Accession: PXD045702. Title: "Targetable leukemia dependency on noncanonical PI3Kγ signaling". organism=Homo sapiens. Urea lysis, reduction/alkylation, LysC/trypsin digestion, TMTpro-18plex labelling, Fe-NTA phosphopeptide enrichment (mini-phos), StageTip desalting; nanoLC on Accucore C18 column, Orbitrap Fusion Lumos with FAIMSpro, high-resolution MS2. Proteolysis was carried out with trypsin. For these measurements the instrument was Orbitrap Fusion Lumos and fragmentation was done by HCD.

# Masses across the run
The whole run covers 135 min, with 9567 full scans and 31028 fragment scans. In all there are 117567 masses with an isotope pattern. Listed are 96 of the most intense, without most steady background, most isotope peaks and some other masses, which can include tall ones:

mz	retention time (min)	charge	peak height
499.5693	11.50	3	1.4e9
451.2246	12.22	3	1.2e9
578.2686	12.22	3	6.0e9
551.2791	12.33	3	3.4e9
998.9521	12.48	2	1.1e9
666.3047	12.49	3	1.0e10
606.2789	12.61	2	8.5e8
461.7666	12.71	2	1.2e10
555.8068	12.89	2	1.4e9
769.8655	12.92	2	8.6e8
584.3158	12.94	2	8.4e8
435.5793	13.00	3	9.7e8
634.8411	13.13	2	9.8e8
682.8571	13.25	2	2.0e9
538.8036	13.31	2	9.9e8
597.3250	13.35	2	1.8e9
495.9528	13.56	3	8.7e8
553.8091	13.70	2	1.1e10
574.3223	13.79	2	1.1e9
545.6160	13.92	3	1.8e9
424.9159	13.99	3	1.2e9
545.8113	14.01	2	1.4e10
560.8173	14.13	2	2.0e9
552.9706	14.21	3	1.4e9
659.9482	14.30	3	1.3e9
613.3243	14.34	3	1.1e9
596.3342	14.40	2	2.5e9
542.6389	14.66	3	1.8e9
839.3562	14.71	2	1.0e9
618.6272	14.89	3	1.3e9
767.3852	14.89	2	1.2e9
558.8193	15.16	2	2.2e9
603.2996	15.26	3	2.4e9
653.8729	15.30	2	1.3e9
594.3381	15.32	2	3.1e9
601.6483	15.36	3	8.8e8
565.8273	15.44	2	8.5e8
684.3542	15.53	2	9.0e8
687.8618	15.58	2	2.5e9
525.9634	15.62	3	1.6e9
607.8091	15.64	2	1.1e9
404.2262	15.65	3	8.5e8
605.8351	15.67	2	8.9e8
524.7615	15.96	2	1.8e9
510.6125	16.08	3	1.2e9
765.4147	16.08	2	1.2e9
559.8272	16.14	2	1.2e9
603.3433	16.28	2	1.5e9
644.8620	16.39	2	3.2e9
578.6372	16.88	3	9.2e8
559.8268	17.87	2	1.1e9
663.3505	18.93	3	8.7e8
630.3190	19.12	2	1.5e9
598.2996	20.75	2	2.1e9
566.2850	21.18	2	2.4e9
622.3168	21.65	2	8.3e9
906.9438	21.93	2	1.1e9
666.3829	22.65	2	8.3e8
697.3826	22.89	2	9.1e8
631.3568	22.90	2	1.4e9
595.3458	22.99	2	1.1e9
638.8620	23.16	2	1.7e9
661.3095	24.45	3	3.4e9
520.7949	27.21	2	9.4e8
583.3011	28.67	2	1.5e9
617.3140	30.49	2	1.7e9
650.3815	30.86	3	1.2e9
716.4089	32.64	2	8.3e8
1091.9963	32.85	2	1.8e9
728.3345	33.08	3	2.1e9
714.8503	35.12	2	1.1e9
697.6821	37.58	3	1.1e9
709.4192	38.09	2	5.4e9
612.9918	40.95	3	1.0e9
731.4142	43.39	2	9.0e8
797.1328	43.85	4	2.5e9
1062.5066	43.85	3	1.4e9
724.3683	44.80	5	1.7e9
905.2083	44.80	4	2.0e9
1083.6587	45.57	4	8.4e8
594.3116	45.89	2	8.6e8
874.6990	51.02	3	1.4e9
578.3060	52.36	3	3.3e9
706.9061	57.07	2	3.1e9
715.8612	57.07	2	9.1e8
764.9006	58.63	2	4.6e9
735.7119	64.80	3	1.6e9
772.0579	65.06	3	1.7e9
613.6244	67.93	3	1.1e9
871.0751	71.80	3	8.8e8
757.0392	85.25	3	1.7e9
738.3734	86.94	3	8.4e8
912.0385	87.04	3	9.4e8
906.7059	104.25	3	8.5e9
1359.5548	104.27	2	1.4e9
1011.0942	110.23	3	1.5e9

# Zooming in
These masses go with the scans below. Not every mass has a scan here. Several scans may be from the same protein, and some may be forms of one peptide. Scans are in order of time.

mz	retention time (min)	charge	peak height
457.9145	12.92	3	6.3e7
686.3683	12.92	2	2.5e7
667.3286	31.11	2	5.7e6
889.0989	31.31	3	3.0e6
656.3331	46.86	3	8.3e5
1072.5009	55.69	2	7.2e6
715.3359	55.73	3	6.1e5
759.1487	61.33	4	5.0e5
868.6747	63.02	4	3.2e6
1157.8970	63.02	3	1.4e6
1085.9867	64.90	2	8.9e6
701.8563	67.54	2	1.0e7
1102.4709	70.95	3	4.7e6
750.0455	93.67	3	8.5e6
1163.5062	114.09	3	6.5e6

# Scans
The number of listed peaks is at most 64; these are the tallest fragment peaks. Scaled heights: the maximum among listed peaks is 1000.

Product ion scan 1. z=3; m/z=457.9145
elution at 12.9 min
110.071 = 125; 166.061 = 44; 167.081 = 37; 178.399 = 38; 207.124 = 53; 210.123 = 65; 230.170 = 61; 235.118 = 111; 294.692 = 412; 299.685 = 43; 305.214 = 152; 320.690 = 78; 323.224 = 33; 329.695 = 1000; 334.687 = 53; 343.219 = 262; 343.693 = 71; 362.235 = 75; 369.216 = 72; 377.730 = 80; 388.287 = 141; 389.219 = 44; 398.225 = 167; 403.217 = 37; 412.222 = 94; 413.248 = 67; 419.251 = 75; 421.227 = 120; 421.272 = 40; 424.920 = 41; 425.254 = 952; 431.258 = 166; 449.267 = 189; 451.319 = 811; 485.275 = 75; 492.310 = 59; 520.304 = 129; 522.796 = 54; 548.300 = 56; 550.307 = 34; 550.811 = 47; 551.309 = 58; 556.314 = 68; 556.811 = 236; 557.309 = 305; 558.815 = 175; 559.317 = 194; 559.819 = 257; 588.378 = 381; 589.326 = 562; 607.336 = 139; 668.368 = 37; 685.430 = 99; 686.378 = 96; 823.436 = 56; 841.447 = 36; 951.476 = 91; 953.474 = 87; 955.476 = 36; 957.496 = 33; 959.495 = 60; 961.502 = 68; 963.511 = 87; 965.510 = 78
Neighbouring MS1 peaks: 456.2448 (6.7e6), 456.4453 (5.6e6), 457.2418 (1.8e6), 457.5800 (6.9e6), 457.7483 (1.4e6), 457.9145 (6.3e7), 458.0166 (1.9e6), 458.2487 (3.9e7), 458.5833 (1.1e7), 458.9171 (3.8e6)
Marked peaks: y(1) +K(tmtpro) = 451.319; y(2) +H = 588.378; y(2)++ = 294.692; y(3) +P = 685.430; y(3)++ = 343.219; b(1) +(tmtpro)-G = 362.235; b(2) +S = 449.267; b(3) +A = 520.304; y(4)-H3PO4++ = 377.730; y(5)-H3PO4++ = 413.248; b(2)-H2O = 431.258; b(4)-H3PO4 = 589.326; b(5)-H3PO4 = 686.378; b(6)-H3PO4 = 823.436; b(6)-H3PO4++ = 412.222; a(2) = 421.272; a(3) = 492.310; prec-H3PO4+++ = 425.254; internal-PH-CO = 207.124; internal-PH = 235.118; immonium H = 110.071; tag ion = 305.214
Likeliest peptide: (tmtpro)-GSAS(ph)PHK(tmtpro) (near certain, 99%)
Source protein: CXXC-type zinc finger protein 1 (CXXC1, Q9P0U4)

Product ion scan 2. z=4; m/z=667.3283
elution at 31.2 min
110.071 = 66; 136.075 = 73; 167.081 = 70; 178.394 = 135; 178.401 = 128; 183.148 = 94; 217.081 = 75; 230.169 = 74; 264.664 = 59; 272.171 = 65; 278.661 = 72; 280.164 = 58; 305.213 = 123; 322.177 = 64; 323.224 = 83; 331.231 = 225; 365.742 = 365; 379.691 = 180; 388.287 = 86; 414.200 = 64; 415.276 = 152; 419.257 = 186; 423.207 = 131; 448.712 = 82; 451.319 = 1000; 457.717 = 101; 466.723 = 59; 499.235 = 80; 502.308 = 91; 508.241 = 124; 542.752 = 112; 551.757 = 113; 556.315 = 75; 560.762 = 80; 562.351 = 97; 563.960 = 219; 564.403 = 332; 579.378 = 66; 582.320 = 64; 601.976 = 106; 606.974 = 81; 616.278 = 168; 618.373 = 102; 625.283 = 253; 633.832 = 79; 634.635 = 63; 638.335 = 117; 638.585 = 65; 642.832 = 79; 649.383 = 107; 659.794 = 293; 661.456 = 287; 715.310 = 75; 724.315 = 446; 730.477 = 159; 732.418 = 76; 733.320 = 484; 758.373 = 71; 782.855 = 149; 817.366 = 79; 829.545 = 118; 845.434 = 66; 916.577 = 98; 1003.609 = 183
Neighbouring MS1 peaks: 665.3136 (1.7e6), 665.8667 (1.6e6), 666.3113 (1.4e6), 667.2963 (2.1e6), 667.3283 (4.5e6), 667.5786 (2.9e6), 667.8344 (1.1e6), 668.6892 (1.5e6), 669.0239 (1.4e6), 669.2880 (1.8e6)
Marked peaks: y(1) +K(tmtpro) = 451.319; y(2) +L = 564.403; y(3) +P = 661.456; y(3)++ = 331.231; b(1) +(tmtpro)-N = 419.257; b(2) +H = 556.315; b(2)++ = 278.661; b(3)++ +S = 322.177; b(4) +D = 758.373; b(4)++ = 379.691; b(5)++ +S = 423.207; b(6)++ +S = 466.723; b(8)++ +TS = 560.762; b(9)++ +E = 625.283; b(11)++ +SE = 733.320; b(12)++ +V = 782.855; y(4)-H3PO4 = 730.477; y(4)-H3PO4++ = 365.742; y(5)-H3PO4 = 829.545; y(5)-H3PO4++ = 415.276; y(6)-H3PO4 = 916.577; y(7)-H3PO4 = 1003.609; y(7)-H3PO4++ = 502.308; b(5)-H2O++ = 414.200; b(6)-H2O++ = 457.717; b(7)-H2O++ = 508.241; b(8)-H2O++ = 551.757; b(9)-H2O++ = 616.278; b(10)-H2O++ = 659.794; b(11)-H2O++ = 724.315; b(13)-H2O++ = 817.366; internal-SE = 217.081; immonium H = 110.071; tag ion = 305.213
Likeliest peptide: (tmtpro)-NHSDSSTSESEVSSVS(ph)PLK(tmtpro) picked at isotope +1 (near certain, 99%)
Source protein: Serine/threonine-protein phosphatase 4 regulatory subunit 2 (PPP4R2, Q9NY27)

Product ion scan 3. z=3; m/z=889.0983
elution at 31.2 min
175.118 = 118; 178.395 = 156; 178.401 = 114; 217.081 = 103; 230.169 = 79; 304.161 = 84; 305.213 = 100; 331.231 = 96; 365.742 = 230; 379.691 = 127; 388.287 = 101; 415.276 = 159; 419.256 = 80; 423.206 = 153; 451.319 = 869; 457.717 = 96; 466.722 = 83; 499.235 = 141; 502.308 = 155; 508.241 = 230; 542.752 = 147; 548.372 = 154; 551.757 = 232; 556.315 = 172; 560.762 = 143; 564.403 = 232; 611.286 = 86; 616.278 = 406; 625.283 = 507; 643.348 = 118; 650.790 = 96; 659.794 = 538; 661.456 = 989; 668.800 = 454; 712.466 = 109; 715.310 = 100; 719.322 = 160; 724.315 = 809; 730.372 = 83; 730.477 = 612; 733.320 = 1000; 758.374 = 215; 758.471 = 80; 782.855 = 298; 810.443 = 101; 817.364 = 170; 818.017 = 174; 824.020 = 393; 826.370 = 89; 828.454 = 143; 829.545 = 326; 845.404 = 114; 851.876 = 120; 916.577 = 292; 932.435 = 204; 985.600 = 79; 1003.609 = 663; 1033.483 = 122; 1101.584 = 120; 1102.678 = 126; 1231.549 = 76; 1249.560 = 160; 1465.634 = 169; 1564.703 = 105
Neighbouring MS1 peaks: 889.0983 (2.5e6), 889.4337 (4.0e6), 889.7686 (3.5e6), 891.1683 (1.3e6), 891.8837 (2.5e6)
Marked peaks: y(1) +K(tmtpro) = 451.319; y(2) +L = 564.403; y(3) +P = 661.456; y(3)++ = 331.231; y(4) +S(ph) = 828.454; y(7) +SSV = 1101.584; b(1) +(tmtpro)-N = 419.256; b(2) +H = 556.315; b(3) +S = 643.348; b(4) +D = 758.374; b(4)++ = 379.691; b(5) +S = 845.404; b(5)++ = 423.206; b(6) +S = 932.435; b(6)++ = 466.722; b(7) +T = 1033.483; b(8)++ +S = 560.762; b(9) +E = 1249.560; b(9)++ = 625.283; b(10)++ +S = 668.800; b(11) +E = 1465.634; b(11)++ = 733.320; b(12) +V = 1564.703; b(12)++ = 782.855; b(13)++ +S = 826.370; y(4)-H3PO4 = 730.477; y(4)-H2O = 810.443; y(4)-H3PO4++ = 365.742; y(5)-H3PO4 = 829.545; y(5)-H3PO4++ = 415.276; y(6)-H3PO4 = 916.577; y(7)-H3PO4 = 1003.609; y(7)-H3PO4++ = 502.308; y(8)-H3PO4 = 1102.678; b(6)-H2O++ = 457.717; b(7)-H2O++ = 508.241; b(8)-H2O++ = 551.757; b(9)-H2O = 1231.549; b(9)-H2O++ = 616.278; b(10)-H2O++ = 659.794; b(11)-H2O++ = 724.315; b(13)-H2O++ = 817.364; internal-SE = 217.081; tag ion = 305.213
Likeliest peptide: (tmtpro)-NHSDSSTSESEVSSVS(ph)PLK(tmtpro) (near certain, 99%)
Source protein: Serine/threonine-protein phosphatase 4 regulatory subunit 2 (PPP4R2, Q9NY27)

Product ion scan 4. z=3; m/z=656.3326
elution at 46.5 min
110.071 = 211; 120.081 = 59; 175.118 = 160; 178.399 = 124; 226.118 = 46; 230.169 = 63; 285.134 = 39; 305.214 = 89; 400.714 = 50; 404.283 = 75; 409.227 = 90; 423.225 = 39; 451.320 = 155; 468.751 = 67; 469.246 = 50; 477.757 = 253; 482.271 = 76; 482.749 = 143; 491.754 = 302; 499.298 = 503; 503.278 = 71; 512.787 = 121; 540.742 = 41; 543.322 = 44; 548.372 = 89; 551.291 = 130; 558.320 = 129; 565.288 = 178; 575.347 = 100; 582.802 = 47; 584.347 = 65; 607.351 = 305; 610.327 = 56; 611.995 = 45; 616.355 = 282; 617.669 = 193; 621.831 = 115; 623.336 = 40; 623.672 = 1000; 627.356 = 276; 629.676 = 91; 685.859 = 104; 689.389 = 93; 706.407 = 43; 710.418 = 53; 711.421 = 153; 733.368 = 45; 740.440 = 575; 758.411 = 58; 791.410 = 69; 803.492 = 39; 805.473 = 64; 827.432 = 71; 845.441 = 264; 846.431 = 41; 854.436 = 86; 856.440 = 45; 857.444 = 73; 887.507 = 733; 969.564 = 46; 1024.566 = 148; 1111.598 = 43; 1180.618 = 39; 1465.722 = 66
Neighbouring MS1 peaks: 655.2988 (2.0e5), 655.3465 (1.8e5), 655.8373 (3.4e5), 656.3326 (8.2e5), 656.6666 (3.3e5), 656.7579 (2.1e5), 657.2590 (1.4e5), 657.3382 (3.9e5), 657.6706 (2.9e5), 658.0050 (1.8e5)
Marked peaks: -
Likeliest peptide: no reliable match

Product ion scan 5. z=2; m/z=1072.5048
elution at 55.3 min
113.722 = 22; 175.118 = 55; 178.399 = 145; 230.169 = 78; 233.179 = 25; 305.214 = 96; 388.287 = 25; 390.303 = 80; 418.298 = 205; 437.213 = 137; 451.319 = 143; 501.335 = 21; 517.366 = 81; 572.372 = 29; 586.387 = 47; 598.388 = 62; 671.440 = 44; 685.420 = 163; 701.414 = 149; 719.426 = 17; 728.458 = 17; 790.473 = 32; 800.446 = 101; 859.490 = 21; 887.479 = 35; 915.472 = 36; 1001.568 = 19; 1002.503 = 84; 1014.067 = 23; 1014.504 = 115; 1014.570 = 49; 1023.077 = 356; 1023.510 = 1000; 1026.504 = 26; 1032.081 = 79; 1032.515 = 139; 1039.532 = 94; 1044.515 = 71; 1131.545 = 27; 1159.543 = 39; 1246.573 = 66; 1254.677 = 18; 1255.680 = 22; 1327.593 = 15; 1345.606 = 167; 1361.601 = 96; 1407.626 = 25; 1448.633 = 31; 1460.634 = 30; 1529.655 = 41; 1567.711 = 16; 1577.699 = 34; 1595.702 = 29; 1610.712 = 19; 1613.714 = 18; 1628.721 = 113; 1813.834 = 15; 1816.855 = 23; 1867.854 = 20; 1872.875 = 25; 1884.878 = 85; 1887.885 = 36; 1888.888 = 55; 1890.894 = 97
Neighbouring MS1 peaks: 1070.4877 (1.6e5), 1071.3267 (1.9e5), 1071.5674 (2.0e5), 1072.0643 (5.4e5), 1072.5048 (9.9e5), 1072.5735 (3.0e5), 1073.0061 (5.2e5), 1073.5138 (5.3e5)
Marked peaks: y(1) +K(tmtpro) = 451.319; y(2) +F = 598.388; y(3) +S = 685.420; y(4) +D = 800.446; y(5) +D = 915.472; y(6) +E = 1044.515; y(7) +D = 1159.543; y(9) +GE = 1345.606; y(10) +D = 1460.634; b(1) +(tmtpro)-I = 418.298; b(2) +V = 517.366; y(6)-H2O = 1026.504; y(9)-H2O = 1327.593; y(11)-H3PO4 = 1529.655; y(12)-H3PO4 = 1628.721; b(3)-H3PO4 = 586.387; b(4)-H3PO4 = 701.414; b(6)-H3PO4 = 887.479; b(7)-H3PO4 = 1002.503; b(8)-H3PO4 = 1131.545; b(9)-H3PO4 = 1246.573; b(10)-H3PO4 = 1361.601; b(11)-H3PO4 = 1448.633; b(12)-H3PO4 = 1595.702; a(1) = 390.303; prec-H3PO4++ = 1023.510; tag ion = 305.214
Likeliest peptide: (tmtpro)-IVS(ph)DGEDEDDSFK(tmtpro) (near certain, 99%)
Source protein: DNA excision repair protein ERCC-6-like (ERCC6L, Q2NKX8)

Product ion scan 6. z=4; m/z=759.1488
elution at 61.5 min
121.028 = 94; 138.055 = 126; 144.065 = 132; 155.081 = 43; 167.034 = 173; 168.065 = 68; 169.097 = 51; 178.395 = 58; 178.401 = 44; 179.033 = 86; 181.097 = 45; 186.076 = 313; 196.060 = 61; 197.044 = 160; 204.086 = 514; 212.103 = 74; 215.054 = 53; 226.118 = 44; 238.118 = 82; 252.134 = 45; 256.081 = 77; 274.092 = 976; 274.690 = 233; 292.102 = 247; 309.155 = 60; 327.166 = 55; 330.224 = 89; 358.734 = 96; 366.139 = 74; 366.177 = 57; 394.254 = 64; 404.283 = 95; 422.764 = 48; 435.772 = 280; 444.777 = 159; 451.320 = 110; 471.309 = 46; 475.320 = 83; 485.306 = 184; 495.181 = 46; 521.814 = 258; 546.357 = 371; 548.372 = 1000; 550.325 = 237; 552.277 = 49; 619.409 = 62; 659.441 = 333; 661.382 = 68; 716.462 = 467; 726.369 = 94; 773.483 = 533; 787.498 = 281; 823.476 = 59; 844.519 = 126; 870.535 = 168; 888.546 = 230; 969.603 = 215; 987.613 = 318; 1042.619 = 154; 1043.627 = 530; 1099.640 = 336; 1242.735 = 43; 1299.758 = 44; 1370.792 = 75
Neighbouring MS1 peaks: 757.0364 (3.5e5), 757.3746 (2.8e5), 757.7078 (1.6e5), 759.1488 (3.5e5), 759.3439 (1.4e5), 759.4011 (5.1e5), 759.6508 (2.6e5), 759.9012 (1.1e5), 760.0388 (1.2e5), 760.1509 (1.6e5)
Marked peaks: y(1) +K(tmtpro) = 451.320; y(2) +P = 548.372; y(2)++ = 274.690; y(3) +A = 619.409; y(4) +P = 716.462; y(4)++ = 358.734; y(5) +G = 773.483; y(6) +A = 844.519; y(6)++ = 422.764; y(8) +PT = 1042.619; y(8)++ = 521.814; y(9) +G = 1099.640; y(9)++ = 550.325; y(11) +TV = 1299.758; b(1) +(tmtpro)-V = 404.283; b(2) +A = 475.320; b(3) +A = 546.357; b(4) +L = 659.441; b(5) +Q = 787.498; b(6) +T = 888.546; b(7) +V = 987.613; b(10) +GPT = 1242.735; b(12) +AG = 1370.792; b(6)-H2O = 870.535; b(7)-H2O = 969.603; HexNAc fragment = 138.055; HexNAc fragment = 144.065; HexNAc-2H2O = 168.065; HexNAc-H2O = 186.076; HexNAc = 204.086; NeuAc-H2O = 274.092; NeuAc = 292.102; HexHexNAc = 366.139; Y0++ = 1043.627; internal-GP = 155.081; internal-PA = 169.097; internal-AGP = 226.118; internal-GPTA = 327.166
Likeliest peptide: (tmtpro)-VAALQTVGPTAGPAPK(tmtpro) and O-linked sugar of composition HexNAc1Hex1NeuAc2 (+947.323 Da), position not fixed by the fragments (very likely, 90%)
Source protein: Uncharacterized protein KIAA2013 (KIAA2013, Q8IYS2)

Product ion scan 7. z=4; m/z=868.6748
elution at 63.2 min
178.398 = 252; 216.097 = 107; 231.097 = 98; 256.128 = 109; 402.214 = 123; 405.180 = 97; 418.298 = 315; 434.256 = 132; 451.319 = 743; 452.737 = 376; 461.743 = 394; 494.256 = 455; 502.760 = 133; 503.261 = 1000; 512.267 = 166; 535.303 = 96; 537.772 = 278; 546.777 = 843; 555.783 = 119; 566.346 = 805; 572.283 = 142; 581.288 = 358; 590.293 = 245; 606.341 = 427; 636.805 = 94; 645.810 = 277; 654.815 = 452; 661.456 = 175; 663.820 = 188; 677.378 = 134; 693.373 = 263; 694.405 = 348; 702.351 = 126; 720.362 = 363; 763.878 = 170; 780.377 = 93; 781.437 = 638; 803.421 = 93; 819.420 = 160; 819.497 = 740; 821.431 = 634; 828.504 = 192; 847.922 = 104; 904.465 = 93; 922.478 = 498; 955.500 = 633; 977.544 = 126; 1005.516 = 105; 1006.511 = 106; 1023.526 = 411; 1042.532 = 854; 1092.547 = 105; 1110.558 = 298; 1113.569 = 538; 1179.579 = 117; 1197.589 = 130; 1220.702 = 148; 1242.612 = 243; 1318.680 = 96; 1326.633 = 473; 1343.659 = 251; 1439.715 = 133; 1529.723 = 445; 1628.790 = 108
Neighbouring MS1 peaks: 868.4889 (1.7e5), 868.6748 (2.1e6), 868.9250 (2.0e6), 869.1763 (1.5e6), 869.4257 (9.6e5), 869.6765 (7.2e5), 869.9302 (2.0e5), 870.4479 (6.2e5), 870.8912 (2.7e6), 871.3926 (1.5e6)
Marked peaks: y(1) +K(tmtpro) = 451.319; y(2) +D = 566.346; y(3) +Q = 694.405; y(4) +S = 781.437; y(6) +SS = 955.500; y(7) +S = 1042.532; y(8) +A = 1113.569; y(9) +E = 1242.612; y(10) +T = 1343.659; y(12) +GE = 1529.723; y(13) +V = 1628.790; b(1) +(tmtpro)-E = 434.256; b(2) +T = 535.303; b(3) +A = 606.341; b(4) +S = 693.373; b(5) +Q = 821.431; b(6) +T = 922.478; b(7) +T = 1023.526; b(8) +S = 1110.558; b(9) +S = 1197.589; b(10) +E = 1326.633; b(11) +I = 1439.715; y(3)-NH3 = 677.378; y(10)-NH3++ = 663.820; b(5)-H2O = 803.421; b(6)-H2O = 904.465; b(7)-H2O = 1005.516; b(8)-H2O = 1092.547; b(9)-H2O = 1179.579; internal-SQ = 216.097; internal-ET = 231.097; internal-SSVM = 405.180; b(7)-H2O isotope = 1006.511
Likeliest peptide: (tmtpro)-ETASQTTSSEISSVMVGETEASSSSQDK(tmtpro) (near certain, 99%)
Source protein: Serine/threonine-protein phosphatase 4 regulatory subunit 2 (PPP4R2, Q9NY27)

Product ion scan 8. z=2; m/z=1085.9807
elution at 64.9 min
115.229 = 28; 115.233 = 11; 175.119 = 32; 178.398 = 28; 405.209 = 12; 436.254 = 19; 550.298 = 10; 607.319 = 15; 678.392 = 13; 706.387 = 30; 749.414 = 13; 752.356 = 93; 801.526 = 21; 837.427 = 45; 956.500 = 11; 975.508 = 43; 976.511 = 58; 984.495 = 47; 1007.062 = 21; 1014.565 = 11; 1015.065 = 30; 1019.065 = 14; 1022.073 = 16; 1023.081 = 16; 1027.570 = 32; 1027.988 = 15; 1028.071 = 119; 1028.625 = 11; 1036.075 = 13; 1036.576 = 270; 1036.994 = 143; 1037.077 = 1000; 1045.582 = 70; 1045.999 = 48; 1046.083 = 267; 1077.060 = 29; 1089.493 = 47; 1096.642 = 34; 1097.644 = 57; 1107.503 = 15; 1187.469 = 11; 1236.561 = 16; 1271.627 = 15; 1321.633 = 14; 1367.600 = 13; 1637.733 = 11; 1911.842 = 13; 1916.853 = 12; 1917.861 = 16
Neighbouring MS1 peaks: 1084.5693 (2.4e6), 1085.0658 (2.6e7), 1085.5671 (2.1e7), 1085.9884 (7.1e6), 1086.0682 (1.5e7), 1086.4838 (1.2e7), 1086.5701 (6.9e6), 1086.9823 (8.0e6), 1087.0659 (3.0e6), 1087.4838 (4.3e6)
Marked peaks: y(1) +R = 175.119; y(3) +TE = 405.209; y(6) +PSY = 752.356; y(10) = 1187.469; b(1) +(tmtpro)-M = 436.254; b(2) +N = 550.298; b(3) +G = 607.319; b(4) +V = 706.387; b(5) +M = 837.427; b(6) +F = 984.495; y(10)-H3PO4 = 1089.493; y(11)-H3PO4 = 1236.561; y(12)-H3PO4 = 1367.600; y(15)-H3PO4 = 1637.733; b(10)-H3PO4 = 1321.633; a(4) = 678.392; a(6) = 956.500; prec-H3PO4++ = 1036.994
Likeliest peptide: (tmtpro)-MNGVMFPGNS(ph)PSYTER (near certain, 99%)
Source protein: Serine/threonine-protein phosphatase 4 regulatory subunit 2 (PPP4R2, Q9NY27)

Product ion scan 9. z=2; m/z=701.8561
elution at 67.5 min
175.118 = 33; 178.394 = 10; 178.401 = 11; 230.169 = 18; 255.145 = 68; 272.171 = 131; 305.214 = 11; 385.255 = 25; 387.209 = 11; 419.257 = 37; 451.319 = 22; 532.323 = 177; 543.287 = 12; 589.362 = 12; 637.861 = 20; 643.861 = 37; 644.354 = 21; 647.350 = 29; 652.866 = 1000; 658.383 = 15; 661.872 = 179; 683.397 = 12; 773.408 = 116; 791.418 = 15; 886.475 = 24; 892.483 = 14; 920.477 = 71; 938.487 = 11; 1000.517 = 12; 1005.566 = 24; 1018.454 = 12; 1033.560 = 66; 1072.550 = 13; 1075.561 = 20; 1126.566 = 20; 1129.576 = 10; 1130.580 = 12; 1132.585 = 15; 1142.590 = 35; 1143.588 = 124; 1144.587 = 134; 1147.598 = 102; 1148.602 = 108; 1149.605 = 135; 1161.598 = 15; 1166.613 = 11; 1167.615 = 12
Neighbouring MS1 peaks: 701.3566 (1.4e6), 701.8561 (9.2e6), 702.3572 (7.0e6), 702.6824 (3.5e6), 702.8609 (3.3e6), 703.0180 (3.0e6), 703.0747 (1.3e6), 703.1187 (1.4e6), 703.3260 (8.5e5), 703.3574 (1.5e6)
Marked peaks: y(1) +R = 175.118; y(2) +P = 272.171; y(3) +I = 385.255; y(4) +F = 532.323; y(5) +D = 647.350; b(1) +(tmtpro)-N = 419.257; b(3) +IG = 589.362; b(6) +S(ph)DF = 1018.454; y(2)-NH3 = 255.145; y(8)-H3PO4 = 886.475; b(4)-H3PO4 = 658.383; b(5)-H3PO4 = 773.408; b(6)-H3PO4 = 920.477; b(7)-H3PO4 = 1033.560; prec-H3PO4++ = 652.866; tag ion = 305.214
Likeliest peptide: (tmtpro)-NIGS(ph)DFIPR (near certain, 99%)
Source protein: Mitogen-activated protein kinase kinase kinase 8 (MAP3K8, P41279)

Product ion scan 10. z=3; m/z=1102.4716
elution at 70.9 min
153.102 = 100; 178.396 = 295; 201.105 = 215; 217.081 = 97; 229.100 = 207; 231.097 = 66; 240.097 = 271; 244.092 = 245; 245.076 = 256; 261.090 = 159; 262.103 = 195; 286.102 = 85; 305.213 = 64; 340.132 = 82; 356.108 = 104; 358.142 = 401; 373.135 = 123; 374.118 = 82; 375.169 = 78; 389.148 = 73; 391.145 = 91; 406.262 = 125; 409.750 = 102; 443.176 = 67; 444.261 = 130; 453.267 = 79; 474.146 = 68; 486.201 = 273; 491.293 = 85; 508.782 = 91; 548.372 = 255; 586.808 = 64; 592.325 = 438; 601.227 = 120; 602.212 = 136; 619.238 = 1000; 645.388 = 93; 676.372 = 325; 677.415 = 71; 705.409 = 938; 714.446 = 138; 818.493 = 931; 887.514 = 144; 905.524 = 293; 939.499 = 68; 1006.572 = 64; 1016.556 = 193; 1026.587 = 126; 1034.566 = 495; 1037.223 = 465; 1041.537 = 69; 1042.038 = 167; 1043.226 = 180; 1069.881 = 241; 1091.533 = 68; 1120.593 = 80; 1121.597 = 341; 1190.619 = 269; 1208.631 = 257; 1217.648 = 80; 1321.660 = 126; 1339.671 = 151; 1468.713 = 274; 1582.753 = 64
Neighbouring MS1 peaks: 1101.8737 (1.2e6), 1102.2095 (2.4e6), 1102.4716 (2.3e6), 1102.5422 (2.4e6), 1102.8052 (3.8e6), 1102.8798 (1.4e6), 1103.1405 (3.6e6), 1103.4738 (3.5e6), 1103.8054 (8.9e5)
Marked peaks: y(2) +QD = 262.103; y(3) +E = 391.145; y(5) +PM = 619.238; b(1) +(tmtpro)-T = 406.262; b(3) +GE = 592.325; b(4) +I = 705.409; b(5) +L = 818.493; b(6) +S = 905.524; b(7) +E = 1034.566; b(8) +S = 1121.597; b(9) +S = 1208.631; b(10) +M = 1339.671; b(11) +E = 1468.713; b(12) +N = 1582.753; y(2)-H2O = 244.092; y(2)-NH3 = 245.076; y(3)-H2O = 373.135; y(3)-NH3 = 374.118; y(5)-H2O = 601.227; y(5)-NH3 = 602.212; b(6)-H2O = 887.514; b(7)-H2O = 1016.556; b(9)-H2O = 1190.619; b(10)-H2O = 1321.660; a(4) = 677.415; a(7) = 1006.572; internal-PM-CO = 201.105; internal-SE = 217.081; internal-PM = 229.100; internal-TE = 231.097; internal-ME = 261.090; internal-EPM-H2O = 340.132; internal-EPM = 358.142; internal-MEQ = 389.148; internal-TDEP = 443.176; internal-ENDD = 474.146; internal-PMEQ = 486.201; tag ion = 305.213
Likeliest peptide: (tmtpro)-TGEILSESSMENDDEATEVTDEPMEQD (near certain, 99%)
Source protein: Serine/threonine-protein phosphatase 4 regulatory subunit 2 (PPP4R2, Q9NY27)

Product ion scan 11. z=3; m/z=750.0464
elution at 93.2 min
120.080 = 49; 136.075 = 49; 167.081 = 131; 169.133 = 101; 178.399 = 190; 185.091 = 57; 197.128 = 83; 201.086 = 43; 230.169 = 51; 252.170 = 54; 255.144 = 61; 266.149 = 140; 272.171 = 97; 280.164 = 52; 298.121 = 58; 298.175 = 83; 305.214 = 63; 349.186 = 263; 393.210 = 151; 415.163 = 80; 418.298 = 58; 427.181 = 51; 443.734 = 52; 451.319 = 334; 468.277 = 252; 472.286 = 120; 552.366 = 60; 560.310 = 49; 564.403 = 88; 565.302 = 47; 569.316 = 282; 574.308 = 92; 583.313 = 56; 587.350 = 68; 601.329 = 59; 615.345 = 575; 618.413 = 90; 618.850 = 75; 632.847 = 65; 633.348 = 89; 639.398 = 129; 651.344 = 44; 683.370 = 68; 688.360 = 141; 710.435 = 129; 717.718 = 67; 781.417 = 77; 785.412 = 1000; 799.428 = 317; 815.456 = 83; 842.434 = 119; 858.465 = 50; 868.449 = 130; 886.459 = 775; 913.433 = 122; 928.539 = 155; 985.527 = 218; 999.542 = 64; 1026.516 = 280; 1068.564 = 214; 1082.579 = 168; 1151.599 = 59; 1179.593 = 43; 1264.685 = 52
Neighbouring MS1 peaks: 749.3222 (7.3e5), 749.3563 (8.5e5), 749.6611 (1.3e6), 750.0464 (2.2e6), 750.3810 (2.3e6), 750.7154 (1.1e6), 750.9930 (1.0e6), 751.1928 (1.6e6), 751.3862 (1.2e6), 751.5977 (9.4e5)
Marked peaks: y(2) +PR = 272.171; y(4) +SL = 472.286; y(5) +E = 601.329; y(6) +S = 688.360; y(7) +P = 785.412; y(7)++ = 393.210; y(8)++ +T = 443.734; y(9) +V = 985.527; y(10) +P = 1082.579; b(1) +(tmtpro)-Y = 468.277; b(2) +F = 615.345; b(4) +PS = 799.428; b(5) +S = 886.459; b(6) +L = 999.542; y(2)-NH3 = 255.144; y(5)-H2O = 583.313; y(11)-H3PO4 = 1151.599; y(12)-H3PO4++ = 632.847; b(4)-H2O = 781.417; b(5)-H2O = 868.449; b(7)-H3PO4 = 1068.564; b(9)-H3PO4 = 1264.685; a(2) = 587.350; a(5) = 858.465; internal-PS-H2O = 167.081; internal-PV-CO = 169.133; internal-PS = 185.091; internal-PV = 197.128; internal-PVT-H2O = 280.164; internal-PVT = 298.175; immonium F = 120.080; immonium Y = 136.075; tag ion = 305.214; y(12)-H3PO4++ isotope = 633.348
Likeliest peptide: (tmtpro)-YFPSSLS(ph)PVTPSESLPR (very likely, 85%); or (tmtpro)-YFPSS(ph)LSPVTPSESLPR (long shot, 10%)
Source protein: CXXC-type zinc finger protein 1 (CXXC1, Q9P0U4)

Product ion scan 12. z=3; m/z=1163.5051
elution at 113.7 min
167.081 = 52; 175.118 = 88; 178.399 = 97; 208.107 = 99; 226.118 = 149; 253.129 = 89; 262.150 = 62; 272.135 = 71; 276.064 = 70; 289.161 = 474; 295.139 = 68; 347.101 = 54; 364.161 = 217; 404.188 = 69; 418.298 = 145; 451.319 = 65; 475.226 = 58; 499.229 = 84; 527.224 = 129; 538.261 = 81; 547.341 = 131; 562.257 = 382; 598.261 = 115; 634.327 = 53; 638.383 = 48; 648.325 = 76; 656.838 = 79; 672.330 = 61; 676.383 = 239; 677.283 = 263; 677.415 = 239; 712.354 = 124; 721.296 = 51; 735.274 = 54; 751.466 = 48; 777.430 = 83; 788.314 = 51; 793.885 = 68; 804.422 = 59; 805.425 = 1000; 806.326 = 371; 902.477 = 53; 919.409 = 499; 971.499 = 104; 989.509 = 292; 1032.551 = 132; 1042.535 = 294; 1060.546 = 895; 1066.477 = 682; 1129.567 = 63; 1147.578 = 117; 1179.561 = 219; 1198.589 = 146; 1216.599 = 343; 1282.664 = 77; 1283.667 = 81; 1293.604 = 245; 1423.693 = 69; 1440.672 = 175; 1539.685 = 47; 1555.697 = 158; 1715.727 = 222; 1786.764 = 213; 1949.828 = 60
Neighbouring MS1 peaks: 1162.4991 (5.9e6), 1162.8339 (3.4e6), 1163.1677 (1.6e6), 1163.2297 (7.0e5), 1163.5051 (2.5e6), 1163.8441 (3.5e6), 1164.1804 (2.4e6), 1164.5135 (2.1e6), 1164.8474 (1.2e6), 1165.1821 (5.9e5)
Marked peaks: y(1) +R = 175.118; y(2) +N = 289.161; y(3) +D = 404.188; y(4) +A = 475.226; y(5) +S = 562.257; y(6) +D = 677.283; y(7) +E = 806.326; y(8) +L = 919.409; y(9) +F = 1066.477; y(10) +L = 1179.561; y(11) +N = 1293.604; y(12) +F = 1440.672; y(13) +D = 1555.697; y(14) +C(cam) = 1715.727; y(15) +A = 1786.764; y(16) +Y = 1949.828; b(1) +(tmtpro)-L = 418.298; b(2) +E = 547.341; b(3) +E = 676.383; b(4) +E = 805.425; b(5) +P = 902.477; b(6) +S = 989.509; b(7) +A = 1060.546; b(8) +S = 1147.578; b(11) +S(ph)PQ = 1539.685; y(2)-NH3 = 272.135; y(7)-H2O = 788.314; b(6)-H2O = 971.499; b(7)-H2O = 1042.535; b(8)-H2O = 1129.567; b(9)-H3PO4 = 1216.599; a(4) = 777.430; a(7) = 1032.551; internal-PQ = 226.118; internal-C(cam)D = 276.064; internal-AC(cam)D = 347.101; internal-PQYAC(cam)D = 735.274
Likeliest peptide: (tmtpro)-LEEEPSASS(ph)PQYAC(cam)DFNLFLEDSADNR (near certain, 98%)
Source protein: DNA excision repair protein ERCC-6-like (ERCC6L, Q2NKX8)

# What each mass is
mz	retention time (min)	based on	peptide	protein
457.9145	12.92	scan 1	(tmtpro)-GSAS(ph)PHK(tmtpro)	CXXC1
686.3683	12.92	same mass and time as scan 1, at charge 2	(tmtpro)-GSAS(ph)PHK(tmtpro)	CXXC1
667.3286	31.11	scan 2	(tmtpro)-NHSDSSTSESEVSSVS(ph)PLK(tmtpro) picked at isotope +1	PPP4R2
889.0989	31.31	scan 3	(tmtpro)-NHSDSSTSESEVSSVS(ph)PLK(tmtpro)	PPP4R2
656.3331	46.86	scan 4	unlabelled	-
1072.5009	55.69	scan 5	(tmtpro)-IVS(ph)DGEDEDDSFK(tmtpro)	ERCC6L
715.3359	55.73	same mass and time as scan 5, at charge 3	(tmtpro)-IVS(ph)DGEDEDDSFK(tmtpro)	ERCC6L
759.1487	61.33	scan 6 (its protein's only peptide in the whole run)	(tmtpro)-VAALQTVGPTAGPAPK(tmtpro) with O-linked sugar of composition HexNAc1Hex1NeuAc2 (+947.323 Da); the site is not settled	KIAA2013 (rests on one peptide)
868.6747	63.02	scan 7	(tmtpro)-ETASQTTSSEISSVMVGETEASSSSQDK(tmtpro)	PPP4R2
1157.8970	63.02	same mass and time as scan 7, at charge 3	(tmtpro)-ETASQTTSSEISSVMVGETEASSSSQDK(tmtpro)	PPP4R2
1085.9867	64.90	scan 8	(tmtpro)-MNGVMFPGNS(ph)PSYTER	PPP4R2
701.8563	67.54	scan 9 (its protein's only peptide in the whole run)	(tmtpro)-NIGS(ph)DFIPR	MAP3K8 (rests on one peptide)
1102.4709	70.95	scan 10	(tmtpro)-TGEILSESSMENDDEATEVTDEPMEQD	PPP4R2
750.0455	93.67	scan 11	(tmtpro)-YFPSSLS(ph)PVTPSESLPR (site uncertain)	CXXC1
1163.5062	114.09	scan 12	(tmtpro)-LEEEPSASS(ph)PQYAC(cam)DFNLFLEDSADNR	ERCC6L

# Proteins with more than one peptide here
- Scans 1 and 11: 2 peptides of CXXC-type zinc finger protein 1 (CXXC1, Q9P0U4). These scans cover residues 135-141 and 218-234 of its 656 residues.
- Scans 2, 3, 7, 8 and 10: 4 peptides of Serine/threonine-protein phosphatase 4 regulatory subunit 2 (PPP4R2, Q9NY27). These scans cover residues 150-165, 211-229, 258-285 and 391-417 of its 417 residues.
- Scans 5 and 12: 2 peptides of DNA excision repair protein ERCC-6-like (ERCC6L, Q2NKX8). These scans cover residues 938-964 and 1026-1038 of its 1250 residues.